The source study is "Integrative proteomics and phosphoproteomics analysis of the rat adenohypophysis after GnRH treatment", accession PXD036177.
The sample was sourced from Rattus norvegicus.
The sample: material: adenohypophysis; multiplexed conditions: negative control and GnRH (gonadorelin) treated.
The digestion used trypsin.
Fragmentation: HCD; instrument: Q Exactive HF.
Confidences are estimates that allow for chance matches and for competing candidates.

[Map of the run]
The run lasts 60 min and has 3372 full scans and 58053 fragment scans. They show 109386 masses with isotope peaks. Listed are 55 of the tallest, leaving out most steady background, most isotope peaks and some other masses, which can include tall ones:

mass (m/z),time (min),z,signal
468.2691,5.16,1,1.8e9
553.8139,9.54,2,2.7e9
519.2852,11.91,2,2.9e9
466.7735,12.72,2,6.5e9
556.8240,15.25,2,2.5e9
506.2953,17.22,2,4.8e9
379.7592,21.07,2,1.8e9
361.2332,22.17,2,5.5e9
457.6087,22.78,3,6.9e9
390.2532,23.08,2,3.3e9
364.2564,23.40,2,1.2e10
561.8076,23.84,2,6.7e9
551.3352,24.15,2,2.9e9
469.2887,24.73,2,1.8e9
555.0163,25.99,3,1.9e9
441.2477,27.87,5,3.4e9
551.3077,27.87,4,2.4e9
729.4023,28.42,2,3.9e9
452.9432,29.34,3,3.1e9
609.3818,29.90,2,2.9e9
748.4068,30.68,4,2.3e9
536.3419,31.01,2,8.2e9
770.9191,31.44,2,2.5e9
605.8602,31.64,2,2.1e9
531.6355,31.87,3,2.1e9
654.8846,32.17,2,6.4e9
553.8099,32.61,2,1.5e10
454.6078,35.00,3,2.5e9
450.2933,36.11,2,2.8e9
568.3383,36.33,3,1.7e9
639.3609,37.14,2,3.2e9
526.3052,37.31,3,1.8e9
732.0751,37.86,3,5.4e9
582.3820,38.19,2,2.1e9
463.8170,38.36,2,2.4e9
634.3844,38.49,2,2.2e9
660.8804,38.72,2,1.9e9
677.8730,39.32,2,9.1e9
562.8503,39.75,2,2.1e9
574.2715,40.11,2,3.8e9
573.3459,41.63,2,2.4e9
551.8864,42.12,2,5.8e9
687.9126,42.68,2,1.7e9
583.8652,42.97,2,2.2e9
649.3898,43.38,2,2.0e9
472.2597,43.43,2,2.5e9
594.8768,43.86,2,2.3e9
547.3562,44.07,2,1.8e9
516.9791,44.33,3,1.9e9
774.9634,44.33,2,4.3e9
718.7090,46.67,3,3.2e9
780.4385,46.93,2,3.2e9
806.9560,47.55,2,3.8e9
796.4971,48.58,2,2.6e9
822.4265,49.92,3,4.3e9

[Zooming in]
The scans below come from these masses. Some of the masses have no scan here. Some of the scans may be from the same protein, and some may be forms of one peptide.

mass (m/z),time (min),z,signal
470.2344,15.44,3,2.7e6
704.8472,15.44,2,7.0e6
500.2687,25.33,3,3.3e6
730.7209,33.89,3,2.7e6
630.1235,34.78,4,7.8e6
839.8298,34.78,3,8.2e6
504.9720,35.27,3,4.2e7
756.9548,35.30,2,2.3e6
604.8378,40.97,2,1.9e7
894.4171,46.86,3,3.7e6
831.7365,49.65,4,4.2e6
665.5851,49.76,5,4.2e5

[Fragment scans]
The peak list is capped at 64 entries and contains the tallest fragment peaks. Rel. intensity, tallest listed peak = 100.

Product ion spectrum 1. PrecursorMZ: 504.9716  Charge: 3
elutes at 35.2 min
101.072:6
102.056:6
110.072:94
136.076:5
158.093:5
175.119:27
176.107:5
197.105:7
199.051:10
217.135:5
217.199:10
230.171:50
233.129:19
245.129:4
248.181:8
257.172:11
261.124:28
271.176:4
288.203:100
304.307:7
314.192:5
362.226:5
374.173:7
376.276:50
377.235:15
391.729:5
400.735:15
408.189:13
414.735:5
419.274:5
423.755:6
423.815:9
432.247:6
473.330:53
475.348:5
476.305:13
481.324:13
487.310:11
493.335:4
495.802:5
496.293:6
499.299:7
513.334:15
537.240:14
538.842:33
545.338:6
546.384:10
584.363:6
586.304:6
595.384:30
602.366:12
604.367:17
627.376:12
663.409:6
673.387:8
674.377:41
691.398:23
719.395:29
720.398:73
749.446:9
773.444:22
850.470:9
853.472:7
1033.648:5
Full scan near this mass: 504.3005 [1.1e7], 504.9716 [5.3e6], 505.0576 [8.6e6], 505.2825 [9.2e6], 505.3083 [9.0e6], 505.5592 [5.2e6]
Leading candidate: (tmt)-AMIEVINHK(tmt)
Est. probability: 99%
Source protein: Tripeptidyl-peptidase 2 (Tpp2, Q64560)
Peak assignments:
101.072:6 [unknown]
102.056:6 [imm. E]
110.072:94 [imm. H]
136.076:5 [unknown]
158.093:5 [unknown]
175.119:27 [unknown]
176.107:5 [unknown]
197.105:7 [unknown]
199.051:10 [unknown]
217.135:5 [unknown]
217.199:10 [unknown]
230.171:50 [whole tag]
233.129:19 [unknown]
245.129:4 [unknown]
248.181:8 [unknown]
257.172:11 [y2++]
261.124:28 [unknown]
271.176:4 [unknown]
288.203:100 [unknown]
304.307:7 [unknown]
314.192:5 [y3++]
362.226:5 [y4-NH3++]
374.173:7 [internal-MIE]
376.276:50 [y1]
377.235:15 [unknown]
391.729:5 [unknown]
400.735:15 [unknown]
408.189:13 [unknown]
414.735:5 [unknown]
419.274:5 [unknown]
423.755:6 [unknown]
423.815:9 [unknown]
432.247:6 [b2]
473.330:53 [unknown]
475.348:5 [unknown]
476.305:13 [unknown]
481.324:13 [unknown]
487.310:11 [unknown]
493.335:4 [unknown]
495.802:5 [unknown]
496.293:6 [unknown]
499.299:7 [p-NH3+++]
513.334:15 [y2]
537.240:14 [unknown]
538.842:33 [unknown]
545.338:6 [b3]
546.384:10 [unknown]
584.363:6 [unknown]
586.304:6 [unknown]
595.384:30 [unknown]
602.366:12 [unknown]
604.367:17 [unknown]
627.376:12 [y3]
663.409:6 [unknown]
673.387:8 [unknown]
674.377:41 [b4]
691.398:23 [unknown]
719.395:29 [unknown]
720.398:73 [unknown]
749.446:9 [unknown]
773.444:22 [b5]
850.470:9 [unknown]
853.472:7 [unknown]
1033.648:5 [unknown]

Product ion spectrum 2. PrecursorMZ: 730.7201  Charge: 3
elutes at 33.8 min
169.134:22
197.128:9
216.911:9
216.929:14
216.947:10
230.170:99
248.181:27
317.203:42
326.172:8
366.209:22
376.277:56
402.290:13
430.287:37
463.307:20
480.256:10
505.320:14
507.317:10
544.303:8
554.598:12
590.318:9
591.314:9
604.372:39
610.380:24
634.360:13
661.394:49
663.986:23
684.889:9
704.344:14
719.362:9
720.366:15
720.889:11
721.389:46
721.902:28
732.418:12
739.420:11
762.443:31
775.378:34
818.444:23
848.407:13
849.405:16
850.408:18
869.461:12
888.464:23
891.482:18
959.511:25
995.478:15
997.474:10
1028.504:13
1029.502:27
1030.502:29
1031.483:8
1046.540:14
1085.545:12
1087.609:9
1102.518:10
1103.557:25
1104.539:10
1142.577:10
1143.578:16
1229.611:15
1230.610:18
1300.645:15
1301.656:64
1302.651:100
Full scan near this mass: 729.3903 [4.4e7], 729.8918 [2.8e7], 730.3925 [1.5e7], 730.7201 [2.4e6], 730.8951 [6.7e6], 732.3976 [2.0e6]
Leading candidate: (tmt)-SSQGDALASGPVETGPMK(tmt)
Est. probability: 99%
Source protein: Serine/threonine-protein kinase mTOR (Mtor, P42346)
Peak assignments:
169.134:22 [unknown]
197.128:9 [unknown]
216.911:9 [unknown]
216.929:14 [unknown]
216.947:10 [unknown]
230.170:99 [whole tag]
248.181:27 [unknown]
317.203:42 [b1]
326.172:8 [internal-PVE]
366.209:22 [unknown]
376.277:56 [y1]
402.290:13 [unknown]
430.287:37 [unknown]
463.307:20 [unknown]
480.256:10 [unknown]
505.320:14 [unknown]
507.317:10 [y2]
544.303:8 [y8++]
554.598:12 [unknown]
590.318:9 [unknown]
591.314:9 [unknown]
604.372:39 [y3]
610.380:24 [unknown]
634.360:13 [unknown]
661.394:49 [y4]
663.986:23 [unknown]
684.889:9 [unknown]
704.344:14 [b5]
719.362:9 [unknown]
720.366:15 [unknown]
720.889:11 [unknown]
721.389:46 [unknown]
721.902:28 [unknown]
732.418:12 [unknown]
739.420:11 [unknown]
762.443:31 [y5]
775.378:34 [b6]
818.444:23 [unknown]
848.407:13 [unknown]
849.405:16 [unknown]
850.408:18 [unknown]
869.461:12 [unknown]
888.464:23 [b7]
891.482:18 [y6]
959.511:25 [b8]
995.478:15 [unknown]
997.474:10 [unknown]
1028.504:13 [unknown]
1029.502:27 [b9-NH3]
1030.502:29 [b9-NH3 isotope]
1031.483:8 [unknown]
1046.540:14 [b9]
1085.545:12 [b10-H2O]
1087.609:9 [y8]
1102.518:10 [unknown]
1103.557:25 [b10]
1104.539:10 [unknown]
1142.577:10 [unknown]
1143.578:16 [unknown]
1229.611:15 [unknown]
1230.610:18 [unknown]
1300.645:15 [unknown]
1301.656:64 [unknown]
1302.651:100 [unknown]
Likely co-fragmented peptide: (tmt)-SIC(cam)EEFSK(tmt)/2 at m/z 729.39, with b2 = 430.29, y2 = 463.31, b3 = 590.32, y3 = 610.38, b4 = 719.36, y4 = 739.42, b5 = 848.41, b6 = 995.48

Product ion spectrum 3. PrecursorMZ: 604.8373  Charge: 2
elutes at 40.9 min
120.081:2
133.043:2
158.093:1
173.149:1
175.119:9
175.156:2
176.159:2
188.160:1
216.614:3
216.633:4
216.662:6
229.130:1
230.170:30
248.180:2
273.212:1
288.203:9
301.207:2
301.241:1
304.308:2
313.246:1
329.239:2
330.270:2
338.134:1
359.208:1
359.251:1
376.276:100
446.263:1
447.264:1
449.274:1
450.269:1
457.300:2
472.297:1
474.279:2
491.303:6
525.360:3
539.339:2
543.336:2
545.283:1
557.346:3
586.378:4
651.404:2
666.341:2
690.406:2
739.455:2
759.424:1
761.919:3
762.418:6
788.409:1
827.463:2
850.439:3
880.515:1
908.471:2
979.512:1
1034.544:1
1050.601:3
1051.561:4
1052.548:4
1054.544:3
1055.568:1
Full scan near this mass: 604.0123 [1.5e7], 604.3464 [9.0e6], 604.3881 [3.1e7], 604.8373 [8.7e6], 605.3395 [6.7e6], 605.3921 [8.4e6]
Leading candidate: (tmt)-AIEFC(cam)IAR
Est. probability: 90%
Source protein: Tripeptidyl-peptidase 2 (Tpp2, Q64560)
Peak assignments:
120.081:2 [imm. F]
133.043:2 [imm. C(cam)]
158.093:1 [y1-NH3]
173.149:1 [unknown]
175.119:9 [y1]
175.156:2 [unknown]
176.159:2 [unknown]
188.160:1 [unknown]
216.614:3 [unknown]
216.633:4 [unknown]
216.662:6 [unknown]
229.130:1 [y2-NH3]
230.170:30 [whole tag]
248.180:2 [unknown]
273.212:1 [a1]
288.203:9 [unknown]
301.207:2 [b1]
301.241:1 [unknown]
304.308:2 [unknown]
313.246:1 [unknown]
329.239:2 [unknown]
330.270:2 [unknown]
338.134:1 [unknown]
359.208:1 [unknown]
359.251:1 [unknown]
376.276:100 [unknown]
446.263:1 [unknown]
447.264:1 [unknown]
449.274:1 [unknown]
450.269:1 [unknown]
457.300:2 [unknown]
472.297:1 [unknown]
474.279:2 [unknown]
491.303:6 [unknown]
525.360:3 [unknown]
539.339:2 [unknown]
543.336:2 [b3]
545.283:1 [unknown]
557.346:3 [unknown]
586.378:4 [unknown]
651.404:2 [unknown]
666.341:2 [y5]
690.406:2 [b4]
739.455:2 [unknown]
759.424:1 [unknown]
761.919:3 [unknown]
762.418:6 [unknown]
788.409:1 [unknown]
827.463:2 [unknown]
850.439:3 [b5]
880.515:1 [unknown]
908.471:2 [y7]
979.512:1 [unknown]
1034.544:1 [unknown]
1050.601:3 [unknown]
1051.561:4 [unknown]
1052.548:4 [unknown]
1054.544:3 [unknown]
1055.568:1 [unknown]

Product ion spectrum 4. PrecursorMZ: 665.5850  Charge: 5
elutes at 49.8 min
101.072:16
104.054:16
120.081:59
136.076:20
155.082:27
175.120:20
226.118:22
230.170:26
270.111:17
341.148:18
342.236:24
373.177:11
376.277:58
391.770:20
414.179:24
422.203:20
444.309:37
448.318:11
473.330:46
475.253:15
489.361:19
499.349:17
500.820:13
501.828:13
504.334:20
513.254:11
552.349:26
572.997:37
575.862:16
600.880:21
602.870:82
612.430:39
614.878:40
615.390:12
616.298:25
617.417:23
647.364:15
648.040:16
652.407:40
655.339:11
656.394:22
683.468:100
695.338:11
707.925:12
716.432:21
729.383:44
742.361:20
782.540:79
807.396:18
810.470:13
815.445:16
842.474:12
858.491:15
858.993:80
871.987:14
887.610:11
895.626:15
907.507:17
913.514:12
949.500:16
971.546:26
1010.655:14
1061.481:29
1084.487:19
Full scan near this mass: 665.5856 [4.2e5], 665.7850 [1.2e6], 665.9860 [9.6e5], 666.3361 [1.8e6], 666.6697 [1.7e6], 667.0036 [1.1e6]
Leading candidate: (tmt)-GVLIAVLDTGVDPGAPGMQVTTDGK(tmt)PK(tmt)
Est. probability: 99%
Source protein: Tripeptidyl-peptidase 2 (Tpp2, Q64560)
Peak assignments:
101.072:16 [imm. Q]
104.054:16 [imm. M]
120.081:59 [unknown]
136.076:20 [unknown]
155.082:27 [internal-PG]
175.120:20 [unknown]
226.118:22 [internal-PGA]
230.170:26 [whole tag]
270.111:17 [internal-DPG]
341.148:18 [internal-DPGA]
342.236:24 [unknown]
373.177:11 [unknown]
376.277:58 [y1]
391.770:20 [unknown]
414.179:24 [internal-PGMQ]
422.203:20 [unknown]
444.309:37 [y4++]
448.318:11 [unknown]
473.330:46 [y2]
475.253:15 [unknown]
489.361:19 [unknown]
499.349:17 [b3]
500.820:13 [unknown]
501.828:13 [y5++]
504.334:20 [unknown]
513.254:11 [internal-PGMQV]
552.349:26 [y6++]
572.997:37 [y12+++]
575.862:16 [unknown]
600.880:21 [unknown]
602.870:82 [y7++]
612.430:39 [b4]
614.878:40 [unknown]
615.390:12 [unknown]
616.298:25 [unknown]
617.417:23 [unknown]
647.364:15 [unknown]
648.040:16 [y15+++]
652.407:40 [y8++]
655.339:11 [unknown]
656.394:22 [unknown]
683.468:100 [b5]
695.338:11 [unknown]
707.925:12 [y9-NH3++]
716.432:21 [y9++]
729.383:44 [unknown]
742.361:20 [unknown]
782.540:79 [b6]
807.396:18 [unknown]
810.470:13 [y11++]
815.445:16 [unknown]
842.474:12 [unknown]
858.491:15 [unknown]
858.993:80 [y12++]
871.987:14 [unknown]
887.610:11 [y4]
895.626:15 [b7]
907.507:17 [unknown]
913.514:12 [unknown]
949.500:16 [unknown]
971.546:26 [y15++]
1010.655:14 [b8]
1061.481:29 [unknown]
1084.487:19 [unknown]

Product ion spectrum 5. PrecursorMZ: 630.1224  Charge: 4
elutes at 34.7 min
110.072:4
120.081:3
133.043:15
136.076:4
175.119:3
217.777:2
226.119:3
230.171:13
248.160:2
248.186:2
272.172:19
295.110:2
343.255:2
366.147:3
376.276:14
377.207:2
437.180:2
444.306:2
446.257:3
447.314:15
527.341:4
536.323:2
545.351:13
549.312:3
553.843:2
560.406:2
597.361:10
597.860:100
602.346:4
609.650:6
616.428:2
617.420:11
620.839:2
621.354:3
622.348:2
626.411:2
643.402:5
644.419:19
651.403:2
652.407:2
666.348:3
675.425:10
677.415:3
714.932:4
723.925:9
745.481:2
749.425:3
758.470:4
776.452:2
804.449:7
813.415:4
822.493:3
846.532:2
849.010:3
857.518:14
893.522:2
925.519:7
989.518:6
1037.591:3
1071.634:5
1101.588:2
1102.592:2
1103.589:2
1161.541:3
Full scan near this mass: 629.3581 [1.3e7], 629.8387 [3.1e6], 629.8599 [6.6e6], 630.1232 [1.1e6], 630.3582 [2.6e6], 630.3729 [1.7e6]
Leading candidate: (tmt)-LTTVC(cam)PTSK(tmt)PQTQGLAK(tmt)
Est. probability: 99%
Source protein: Proto-oncogene tyrosine-protein kinase Src (Src, Q9WUD9)
Peak assignments:
110.072:4 [unknown]
120.081:3 [unknown]
133.043:15 [imm. C(cam)]
136.076:4 [unknown]
175.119:3 [unknown]
217.777:2 [unknown]
226.119:3 [unknown]
230.171:13 [whole tag]
248.160:2 [unknown]
248.186:2 [unknown]
272.172:19 [unknown]
295.110:2 [unknown]
343.255:2 [b1]
366.147:3 [unknown]
376.276:14 [y1]
377.207:2 [unknown]
437.180:2 [unknown]
444.306:2 [b2]
446.257:3 [unknown]
447.314:15 [y2]
527.341:4 [b3-H2O]
536.323:2 [y8++]
545.351:13 [b3]
549.312:3 [unknown]
553.843:2 [unknown]
560.406:2 [y3]
597.361:10 [unknown]
597.860:100 [unknown]
602.346:4 [unknown]
609.650:6 [unknown]
616.428:2 [a4]
617.420:11 [y4]
620.839:2 [unknown]
621.354:3 [unknown]
622.348:2 [unknown]
626.411:2 [b4-H2O]
643.402:5 [internal-PTSK(tmt)]
644.419:19 [b4]
651.403:2 [unknown]
652.407:2 [unknown]
666.348:3 [unknown]
675.425:10 [unknown]
677.415:3 [unknown]
714.932:4 [unknown]
723.925:9 [b9++]
745.481:2 [y5]
749.425:3 [unknown]
758.470:4 [y10++]
776.452:2 [a5]
804.449:7 [b5]
813.415:4 [unknown]
822.493:3 [unknown]
846.532:2 [y6]
849.010:3 [y12-NH3++]
857.518:14 [y12++]
893.522:2 [unknown]
925.519:7 [unknown]
989.518:6 [unknown]
1037.591:3 [y15++]
1071.634:5 [y8]
1101.588:2 [unknown]
1102.592:2 [unknown]
1103.589:2 [unknown]
1161.541:3 [unknown]

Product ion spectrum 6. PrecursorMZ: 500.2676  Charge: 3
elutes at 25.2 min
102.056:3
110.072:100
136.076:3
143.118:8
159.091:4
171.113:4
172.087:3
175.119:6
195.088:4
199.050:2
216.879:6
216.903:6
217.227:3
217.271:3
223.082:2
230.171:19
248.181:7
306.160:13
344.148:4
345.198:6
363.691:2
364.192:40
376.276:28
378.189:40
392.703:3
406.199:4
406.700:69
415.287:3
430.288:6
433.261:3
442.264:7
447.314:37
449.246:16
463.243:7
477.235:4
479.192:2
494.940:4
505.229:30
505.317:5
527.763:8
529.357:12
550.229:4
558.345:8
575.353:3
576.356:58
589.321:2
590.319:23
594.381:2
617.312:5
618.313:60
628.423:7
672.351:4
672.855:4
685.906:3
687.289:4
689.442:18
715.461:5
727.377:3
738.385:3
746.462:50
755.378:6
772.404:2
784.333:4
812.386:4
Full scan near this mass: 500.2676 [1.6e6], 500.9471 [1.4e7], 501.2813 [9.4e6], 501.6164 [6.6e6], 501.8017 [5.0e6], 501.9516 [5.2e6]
Leading candidate: (tmt)-SLVVSPHEDMR
Est. probability: 99%
Source protein: Serine/threonine-protein kinase mTOR (Mtor, P42346)
Peak assignments:
102.056:3 [imm. E]
110.072:100 [imm. H]
136.076:3 [unknown]
143.118:8 [unknown]
159.091:4 [unknown]
171.113:4 [unknown]
172.087:3 [unknown]
175.119:6 [y1]
195.088:4 [unknown]
199.050:2 [unknown]
216.879:6 [unknown]
216.903:6 [unknown]
217.227:3 [unknown]
217.271:3 [unknown]
223.082:2 [unknown]
230.171:19 [whole tag]
248.181:7 [unknown]
306.160:13 [y2]
344.148:4 [y5++]
345.198:6 [unknown]
363.691:2 [unknown]
364.192:40 [unknown]
376.276:28 [unknown]
378.189:40 [unknown]
392.703:3 [unknown]
406.199:4 [unknown]
406.700:69 [unknown]
415.287:3 [unknown]
430.288:6 [b2]
433.261:3 [unknown]
442.264:7 [unknown]
447.314:37 [unknown]
449.246:16 [unknown]
463.243:7 [unknown]
477.235:4 [unknown]
479.192:2 [internal-PHED]
494.940:4 [unknown]
505.229:30 [unknown]
505.317:5 [unknown]
527.763:8 [unknown]
529.357:12 [b3]
550.229:4 [y4]
558.345:8 [unknown]
575.353:3 [unknown]
576.356:58 [unknown]
589.321:2 [unknown]
590.319:23 [unknown]
594.381:2 [unknown]
617.312:5 [unknown]
618.313:60 [unknown]
628.423:7 [b4]
672.351:4 [unknown]
672.855:4 [unknown]
685.906:3 [unknown]
687.289:4 [y5]
689.442:18 [unknown]
715.461:5 [b5]
727.377:3 [unknown]
738.385:3 [unknown]
746.462:50 [unknown]
755.378:6 [unknown]
772.404:2 [unknown]
784.333:4 [y6]
812.386:4 [unknown]

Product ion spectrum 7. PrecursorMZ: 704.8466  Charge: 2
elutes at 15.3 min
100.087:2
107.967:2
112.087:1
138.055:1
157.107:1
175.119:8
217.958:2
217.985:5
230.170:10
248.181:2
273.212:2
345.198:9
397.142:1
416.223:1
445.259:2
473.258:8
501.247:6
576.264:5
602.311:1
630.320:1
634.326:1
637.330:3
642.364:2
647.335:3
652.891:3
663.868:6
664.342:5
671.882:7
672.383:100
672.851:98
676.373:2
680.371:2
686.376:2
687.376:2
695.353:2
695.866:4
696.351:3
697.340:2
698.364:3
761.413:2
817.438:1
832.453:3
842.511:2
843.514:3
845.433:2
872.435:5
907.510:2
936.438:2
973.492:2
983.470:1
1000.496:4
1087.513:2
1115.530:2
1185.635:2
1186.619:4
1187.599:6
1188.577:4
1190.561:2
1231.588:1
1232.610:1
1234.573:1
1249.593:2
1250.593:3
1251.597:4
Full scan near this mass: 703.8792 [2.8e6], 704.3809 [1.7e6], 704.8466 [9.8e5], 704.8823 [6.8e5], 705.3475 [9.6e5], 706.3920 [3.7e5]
Leading candidate: (tmt)-DQPQFQNM(ox)R
Est. probability: 90%
Source protein: UV excision repair protein RAD23 (Rad23a, A6IY71)
Peak assignments:
100.087:2 [unknown]
107.967:2 [unknown]
112.087:1 [imm. R-NH3]
138.055:1 [unknown]
157.107:1 [y1-H2O]
175.119:8 [y1]
217.958:2 [unknown]
217.985:5 [unknown]
230.170:10 [whole tag]
248.181:2 [unknown]
273.212:2 [unknown]
345.198:9 [b1]
397.142:1 [unknown]
416.223:1 [unknown]
445.259:2 [a2]
473.258:8 [b2]
501.247:6 [unknown]
576.264:5 [unknown]
602.311:1 [unknown]
630.320:1 [unknown]
634.326:1 [unknown]
637.330:3 [unknown]
642.364:2 [unknown]
647.335:3 [unknown]
652.891:3 [unknown]
663.868:6 [unknown]
664.342:5 [unknown]
671.882:7 [unknown]
672.383:100 [unknown]
672.851:98 [p-CH4SO++]
676.373:2 [unknown]
680.371:2 [unknown]
686.376:2 [unknown]
687.376:2 [unknown]
695.353:2 [unknown]
695.866:4 [unknown]
696.351:3 [unknown]
697.340:2 [unknown]
698.364:3 [b4]
761.413:2 [unknown]
817.438:1 [a5]
832.453:3 [unknown]
842.511:2 [unknown]
843.514:3 [unknown]
845.433:2 [b5]
872.435:5 [y7-CH4SO]
907.510:2 [unknown]
936.438:2 [y7]
973.492:2 [b6]
983.470:1 [unknown]
1000.496:4 [y8-CH4SO]
1087.513:2 [unknown]
1115.530:2 [unknown]
1185.635:2 [unknown]
1186.619:4 [unknown]
1187.599:6 [unknown]
1188.577:4 [unknown]
1190.561:2 [unknown]
1231.588:1 [unknown]
1232.610:1 [unknown]
1234.573:1 [b8]
1249.593:2 [unknown]
1250.593:3 [unknown]
1251.597:4 [unknown]

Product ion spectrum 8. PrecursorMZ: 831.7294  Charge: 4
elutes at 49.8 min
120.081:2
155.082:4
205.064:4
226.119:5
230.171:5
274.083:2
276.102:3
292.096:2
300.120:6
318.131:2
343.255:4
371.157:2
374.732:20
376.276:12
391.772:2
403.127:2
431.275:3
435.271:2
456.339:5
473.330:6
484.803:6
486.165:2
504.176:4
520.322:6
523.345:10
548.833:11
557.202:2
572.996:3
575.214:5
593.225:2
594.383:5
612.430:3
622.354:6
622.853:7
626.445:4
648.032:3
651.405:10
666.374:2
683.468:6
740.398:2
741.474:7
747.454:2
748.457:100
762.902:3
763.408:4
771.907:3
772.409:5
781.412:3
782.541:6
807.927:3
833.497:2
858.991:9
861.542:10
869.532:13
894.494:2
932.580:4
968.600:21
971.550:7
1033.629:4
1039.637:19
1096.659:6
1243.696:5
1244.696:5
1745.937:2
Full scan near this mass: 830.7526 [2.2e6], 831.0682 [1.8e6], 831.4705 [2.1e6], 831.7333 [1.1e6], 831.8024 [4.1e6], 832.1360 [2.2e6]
Same neutral mass as scan 4, at another charge and at about the same time. The peaks in common include that scan's b5, b6, y1, y2, y12++, y12+++, y15++ and y15+++.
Leading candidate: (tmt)-GVLIAVLDTGVDPGAPGMQVTTDGK(tmt)PK(tmt)
Est. probability: 90%
Source protein: Tripeptidyl-peptidase 2 (Tpp2, Q64560)
Peak assignments:
120.081:2 [unknown]
155.082:4 [unknown]
205.064:4 [unknown]
226.119:5 [unknown]
230.171:5 [whole tag]
274.083:2 [unknown]
276.102:3 [unknown]
292.096:2 [unknown]
300.120:6 [unknown]
318.131:2 [unknown]
343.255:4 [unknown]
371.157:2 [unknown]
374.732:20 [unknown]
376.276:12 [y1]
391.772:2 [unknown]
403.127:2 [unknown]
431.275:3 [unknown]
435.271:2 [y8+++]
456.339:5 [unknown]
473.330:6 [y2]
484.803:6 [unknown]
486.165:2 [unknown]
504.176:4 [unknown]
520.322:6 [unknown]
523.345:10 [unknown]
548.833:11 [unknown]
557.202:2 [unknown]
572.996:3 [y12+++]
575.214:5 [unknown]
593.225:2 [unknown]
594.383:5 [unknown]
612.430:3 [b4]
622.354:6 [unknown]
622.853:7 [unknown]
626.445:4 [unknown]
648.032:3 [y15+++]
651.405:10 [unknown]
666.374:2 [unknown]
683.468:6 [b5]
740.398:2 [unknown]
741.474:7 [unknown]
747.454:2 [unknown]
748.457:100 [unknown]
762.902:3 [unknown]
763.408:4 [unknown]
771.907:3 [unknown]
772.409:5 [unknown]
781.412:3 [unknown]
782.541:6 [b6]
807.927:3 [unknown]
833.497:2 [unknown]
858.991:9 [y12++]
861.542:10 [unknown]
869.532:13 [unknown]
894.494:2 [unknown]
932.580:4 [unknown]
968.600:21 [unknown]
971.550:7 [y15++]
1033.629:4 [unknown]
1039.637:19 [unknown]
1096.659:6 [unknown]
1243.696:5 [unknown]
1244.696:5 [unknown]
1745.937:2 [unknown]

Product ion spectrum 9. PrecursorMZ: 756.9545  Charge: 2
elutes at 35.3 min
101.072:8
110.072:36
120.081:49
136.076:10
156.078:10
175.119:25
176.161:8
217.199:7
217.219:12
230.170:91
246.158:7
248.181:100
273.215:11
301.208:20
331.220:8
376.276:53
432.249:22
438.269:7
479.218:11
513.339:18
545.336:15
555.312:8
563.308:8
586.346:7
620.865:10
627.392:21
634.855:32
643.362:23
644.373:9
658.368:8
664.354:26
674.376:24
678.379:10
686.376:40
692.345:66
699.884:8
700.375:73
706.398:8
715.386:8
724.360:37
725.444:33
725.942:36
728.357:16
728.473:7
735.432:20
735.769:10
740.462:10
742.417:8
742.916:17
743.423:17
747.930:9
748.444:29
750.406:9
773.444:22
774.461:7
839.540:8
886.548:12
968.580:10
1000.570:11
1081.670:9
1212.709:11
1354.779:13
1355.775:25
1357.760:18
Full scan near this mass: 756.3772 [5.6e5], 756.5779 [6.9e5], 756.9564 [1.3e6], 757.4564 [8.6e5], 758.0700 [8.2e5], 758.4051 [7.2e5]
The same neutral mass as scan 1, at another charge and at about the same time. Shared peaks include scan 1's b2, b3, b4, b5, y1 and y2.
Leading candidate: (tmt)-AMIEVINHK(tmt)
Est. probability: 99%
Source protein: Tripeptidyl-peptidase 2 (Tpp2, Q64560)
Peak assignments:
101.072:8 [unknown]
110.072:36 [imm. H]
120.081:49 [unknown]
136.076:10 [unknown]
156.078:10 [unknown]
175.119:25 [unknown]
176.161:8 [unknown]
217.199:7 [unknown]
217.219:12 [unknown]
230.170:91 [whole tag]
246.158:7 [unknown]
248.181:100 [unknown]
273.215:11 [a1]
301.208:20 [b1]
331.220:8 [unknown]
376.276:53 [y1]
432.249:22 [b2]
438.269:7 [unknown]
479.218:11 [unknown]
513.339:18 [y2]
545.336:15 [b3]
555.312:8 [unknown]
563.308:8 [unknown]
586.346:7 [unknown]
620.865:10 [unknown]
627.392:21 [unknown]
634.855:32 [unknown]
643.362:23 [unknown]
644.373:9 [unknown]
658.368:8 [unknown]
664.354:26 [unknown]
674.376:24 [b4]
678.379:10 [unknown]
686.376:40 [unknown]
692.345:66 [unknown]
699.884:8 [unknown]
700.375:73 [unknown]
706.398:8 [unknown]
715.386:8 [unknown]
724.360:37 [unknown]
725.444:33 [unknown]
725.942:36 [unknown]
728.357:16 [unknown]
728.473:7 [unknown]
735.432:20 [unknown]
735.769:10 [unknown]
740.462:10 [y4]
742.417:8 [unknown]
742.916:17 [unknown]
743.423:17 [unknown]
747.930:9 [unknown]
748.444:29 [p-NH3++]
750.406:9 [unknown]
773.444:22 [b5]
774.461:7 [unknown]
839.540:8 [y5]
886.548:12 [unknown]
968.580:10 [y6]
1000.570:11 [b7]
1081.670:9 [y7]
1212.709:11 [y8]
1354.779:13 [unknown]
1355.775:25 [unknown]
1357.760:18 [unknown]

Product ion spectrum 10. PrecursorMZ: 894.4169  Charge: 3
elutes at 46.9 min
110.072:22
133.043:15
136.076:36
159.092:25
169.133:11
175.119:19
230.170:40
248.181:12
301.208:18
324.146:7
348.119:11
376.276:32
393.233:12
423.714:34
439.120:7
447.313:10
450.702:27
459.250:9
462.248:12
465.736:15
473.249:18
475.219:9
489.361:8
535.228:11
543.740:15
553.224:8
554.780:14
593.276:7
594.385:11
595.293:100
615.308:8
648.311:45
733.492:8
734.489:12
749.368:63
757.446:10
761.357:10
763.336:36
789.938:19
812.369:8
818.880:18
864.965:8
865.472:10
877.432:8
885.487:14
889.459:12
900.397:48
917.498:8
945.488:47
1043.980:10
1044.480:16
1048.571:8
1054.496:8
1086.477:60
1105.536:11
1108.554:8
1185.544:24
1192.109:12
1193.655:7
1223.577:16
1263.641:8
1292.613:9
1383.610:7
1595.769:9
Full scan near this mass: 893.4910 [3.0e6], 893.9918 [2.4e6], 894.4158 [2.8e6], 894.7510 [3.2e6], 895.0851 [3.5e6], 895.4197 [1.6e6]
Leading candidate: (tmt)-YSDPGPVYDC(cam)LVWHDGETWR
Est. probability: 99%
Source protein: Tripeptidyl-peptidase 2 (Tpp2, Q64560)
Peak assignments:
110.072:22 [imm. H]
133.043:15 [imm. C(cam)]
136.076:36 [imm. Y]
159.092:25 [imm. W]
169.133:11 [unknown]
175.119:19 [y1]
230.170:40 [whole tag]
248.181:12 [unknown]
301.208:18 [unknown]
324.146:7 [internal-WH]
348.119:11 [unknown]
376.276:32 [unknown]
393.233:12 [b1]
423.714:34 [unknown]
439.120:7 [unknown]
447.313:10 [unknown]
450.702:27 [y7++]
459.250:9 [unknown]
462.248:12 [y3]
465.736:15 [unknown]
473.249:18 [unknown]
475.219:9 [internal-PVYD]
489.361:8 [unknown]
535.228:11 [y8-NH3++]
543.740:15 [y8++]
553.224:8 [unknown]
554.780:14 [unknown]
593.276:7 [y9++]
594.385:11 [unknown]
595.293:100 [b3]
615.308:8 [unknown]
648.311:45 [y5]
733.492:8 [unknown]
734.489:12 [unknown]
749.368:63 [b5]
757.446:10 [unknown]
761.357:10 [unknown]
763.336:36 [y6]
789.938:19 [unknown]
812.369:8 [unknown]
818.880:18 [unknown]
864.965:8 [unknown]
865.472:10 [unknown]
877.432:8 [unknown]
885.487:14 [unknown]
889.459:12 [unknown]
900.397:48 [y7]
917.498:8 [a7]
945.488:47 [b7]
1043.980:10 [y17++]
1044.480:16 [y17++ isotope]
1048.571:8 [unknown]
1054.496:8 [unknown]
1086.477:60 [y8]
1105.536:11 [unknown]
1108.554:8 [b8]
1185.544:24 [y9]
1192.109:12 [unknown]
1193.655:7 [unknown]
1223.577:16 [b9]
1263.641:8 [unknown]
1292.613:9 [unknown]
1383.610:7 [b10]
1595.769:9 [b12]

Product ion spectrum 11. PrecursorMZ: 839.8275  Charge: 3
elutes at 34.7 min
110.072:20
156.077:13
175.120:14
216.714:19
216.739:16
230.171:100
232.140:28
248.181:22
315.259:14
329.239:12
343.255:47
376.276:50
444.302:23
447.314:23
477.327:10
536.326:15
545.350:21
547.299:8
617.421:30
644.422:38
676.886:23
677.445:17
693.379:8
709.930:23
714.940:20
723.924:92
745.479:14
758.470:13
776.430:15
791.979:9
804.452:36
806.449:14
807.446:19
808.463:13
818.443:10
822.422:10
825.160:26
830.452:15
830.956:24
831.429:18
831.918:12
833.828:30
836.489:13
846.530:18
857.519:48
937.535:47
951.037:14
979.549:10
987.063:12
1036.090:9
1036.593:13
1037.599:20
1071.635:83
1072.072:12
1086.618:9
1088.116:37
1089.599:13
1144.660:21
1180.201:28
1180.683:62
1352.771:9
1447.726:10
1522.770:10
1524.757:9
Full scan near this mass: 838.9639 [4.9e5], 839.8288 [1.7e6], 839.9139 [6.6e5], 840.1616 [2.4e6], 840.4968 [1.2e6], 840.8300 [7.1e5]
Same neutral mass as scan 5, in a different charge state and at about the same time. Shared peaks include scan 5's y4, y5, y6, y8, y8++, y10++, y12++ and y15++.
Leading candidate: (tmt)-LTTVC(cam)PTSK(tmt)PQTQGLAK(tmt)
Est. probability: 99%
Source protein: Proto-oncogene tyrosine-protein kinase Src (Src, Q9WUD9)
Peak assignments:
110.072:20 [unknown]
156.077:13 [unknown]
175.120:14 [unknown]
216.714:19 [unknown]
216.739:16 [unknown]
230.171:100 [whole tag]
232.140:28 [unknown]
248.181:22 [unknown]
315.259:14 [a1]
329.239:12 [unknown]
343.255:47 [b1]
376.276:50 [y1]
444.302:23 [b2]
447.314:23 [y2]
477.327:10 [unknown]
536.326:15 [y8++]
545.350:21 [b3]
547.299:8 [unknown]
617.421:30 [y4]
644.422:38 [b4]
676.886:23 [unknown]
677.445:17 [unknown]
693.379:8 [unknown]
709.930:23 [unknown]
714.940:20 [y9++]
723.924:92 [b9++]
745.479:14 [y5]
758.470:13 [y10++]
776.430:15 [unknown]
791.979:9 [unknown]
804.452:36 [b5]
806.449:14 [unknown]
807.446:19 [unknown]
808.463:13 [unknown]
818.443:10 [unknown]
822.422:10 [unknown]
825.160:26 [unknown]
830.452:15 [unknown]
830.956:24 [unknown]
831.429:18 [unknown]
831.918:12 [unknown]
833.828:30 [p-H2O+++]
836.489:13 [b11++]
846.530:18 [y6]
857.519:48 [y12++]
937.535:47 [y13++]
951.037:14 [b13++]
979.549:10 [b14++]
987.063:12 [y14++]
1036.090:9 [b15++]
1036.593:13 [b15++ isotope]
1037.599:20 [y15++]
1071.635:83 [y8]
1072.072:12 [unknown]
1086.618:9 [unknown]
1088.116:37 [y16++]
1089.599:13 [b8]
1144.660:21 [unknown]
1180.201:28 [unknown]
1180.683:62 [unknown]
1352.771:9 [unknown]
1447.726:10 [unknown]
1522.770:10 [unknown]
1524.757:9 [unknown]

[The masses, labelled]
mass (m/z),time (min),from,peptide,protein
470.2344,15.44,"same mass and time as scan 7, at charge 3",(tmt)-DQPQFQNM(ox)R,Rad23a
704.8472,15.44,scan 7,(tmt)-DQPQFQNM(ox)R,Rad23a
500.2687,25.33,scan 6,(tmt)-SLVVSPHEDMR,Mtor
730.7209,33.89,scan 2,(tmt)-SSQGDALASGPVETGPMK(tmt),Mtor
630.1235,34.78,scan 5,(tmt)-LTTVC(cam)PTSK(tmt)PQTQGLAK(tmt),Src
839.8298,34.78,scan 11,(tmt)-LTTVC(cam)PTSK(tmt)PQTQGLAK(tmt),Src
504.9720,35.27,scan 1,(tmt)-AMIEVINHK(tmt),Tpp2
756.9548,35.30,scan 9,(tmt)-AMIEVINHK(tmt),Tpp2
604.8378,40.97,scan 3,(tmt)-AIEFC(cam)IAR,Tpp2
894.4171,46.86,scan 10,(tmt)-YSDPGPVYDC(cam)LVWHDGETWR,Tpp2
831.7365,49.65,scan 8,(tmt)-GVLIAVLDTGVDPGAPGMQVTTDGK(tmt)PK(tmt),Tpp2
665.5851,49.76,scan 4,(tmt)-GVLIAVLDTGVDPGAPGMQVTTDGK(tmt)PK(tmt),Tpp2

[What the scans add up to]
- Scans 1, 3, 4, 8, 9 and 10: 4 peptides of Tripeptidyl-peptidase 2 (Tpp2, Q64560). These scans cover residues 37-63, 188-207, 313-321 and 729-736 of its 1249 residues.
- Scans 2 and 6: 2 peptides of Serine/threonine-protein kinase mTOR (Mtor, P42346). These scans cover residues 1239-1256 and 1641-1651 of its 2549 residues.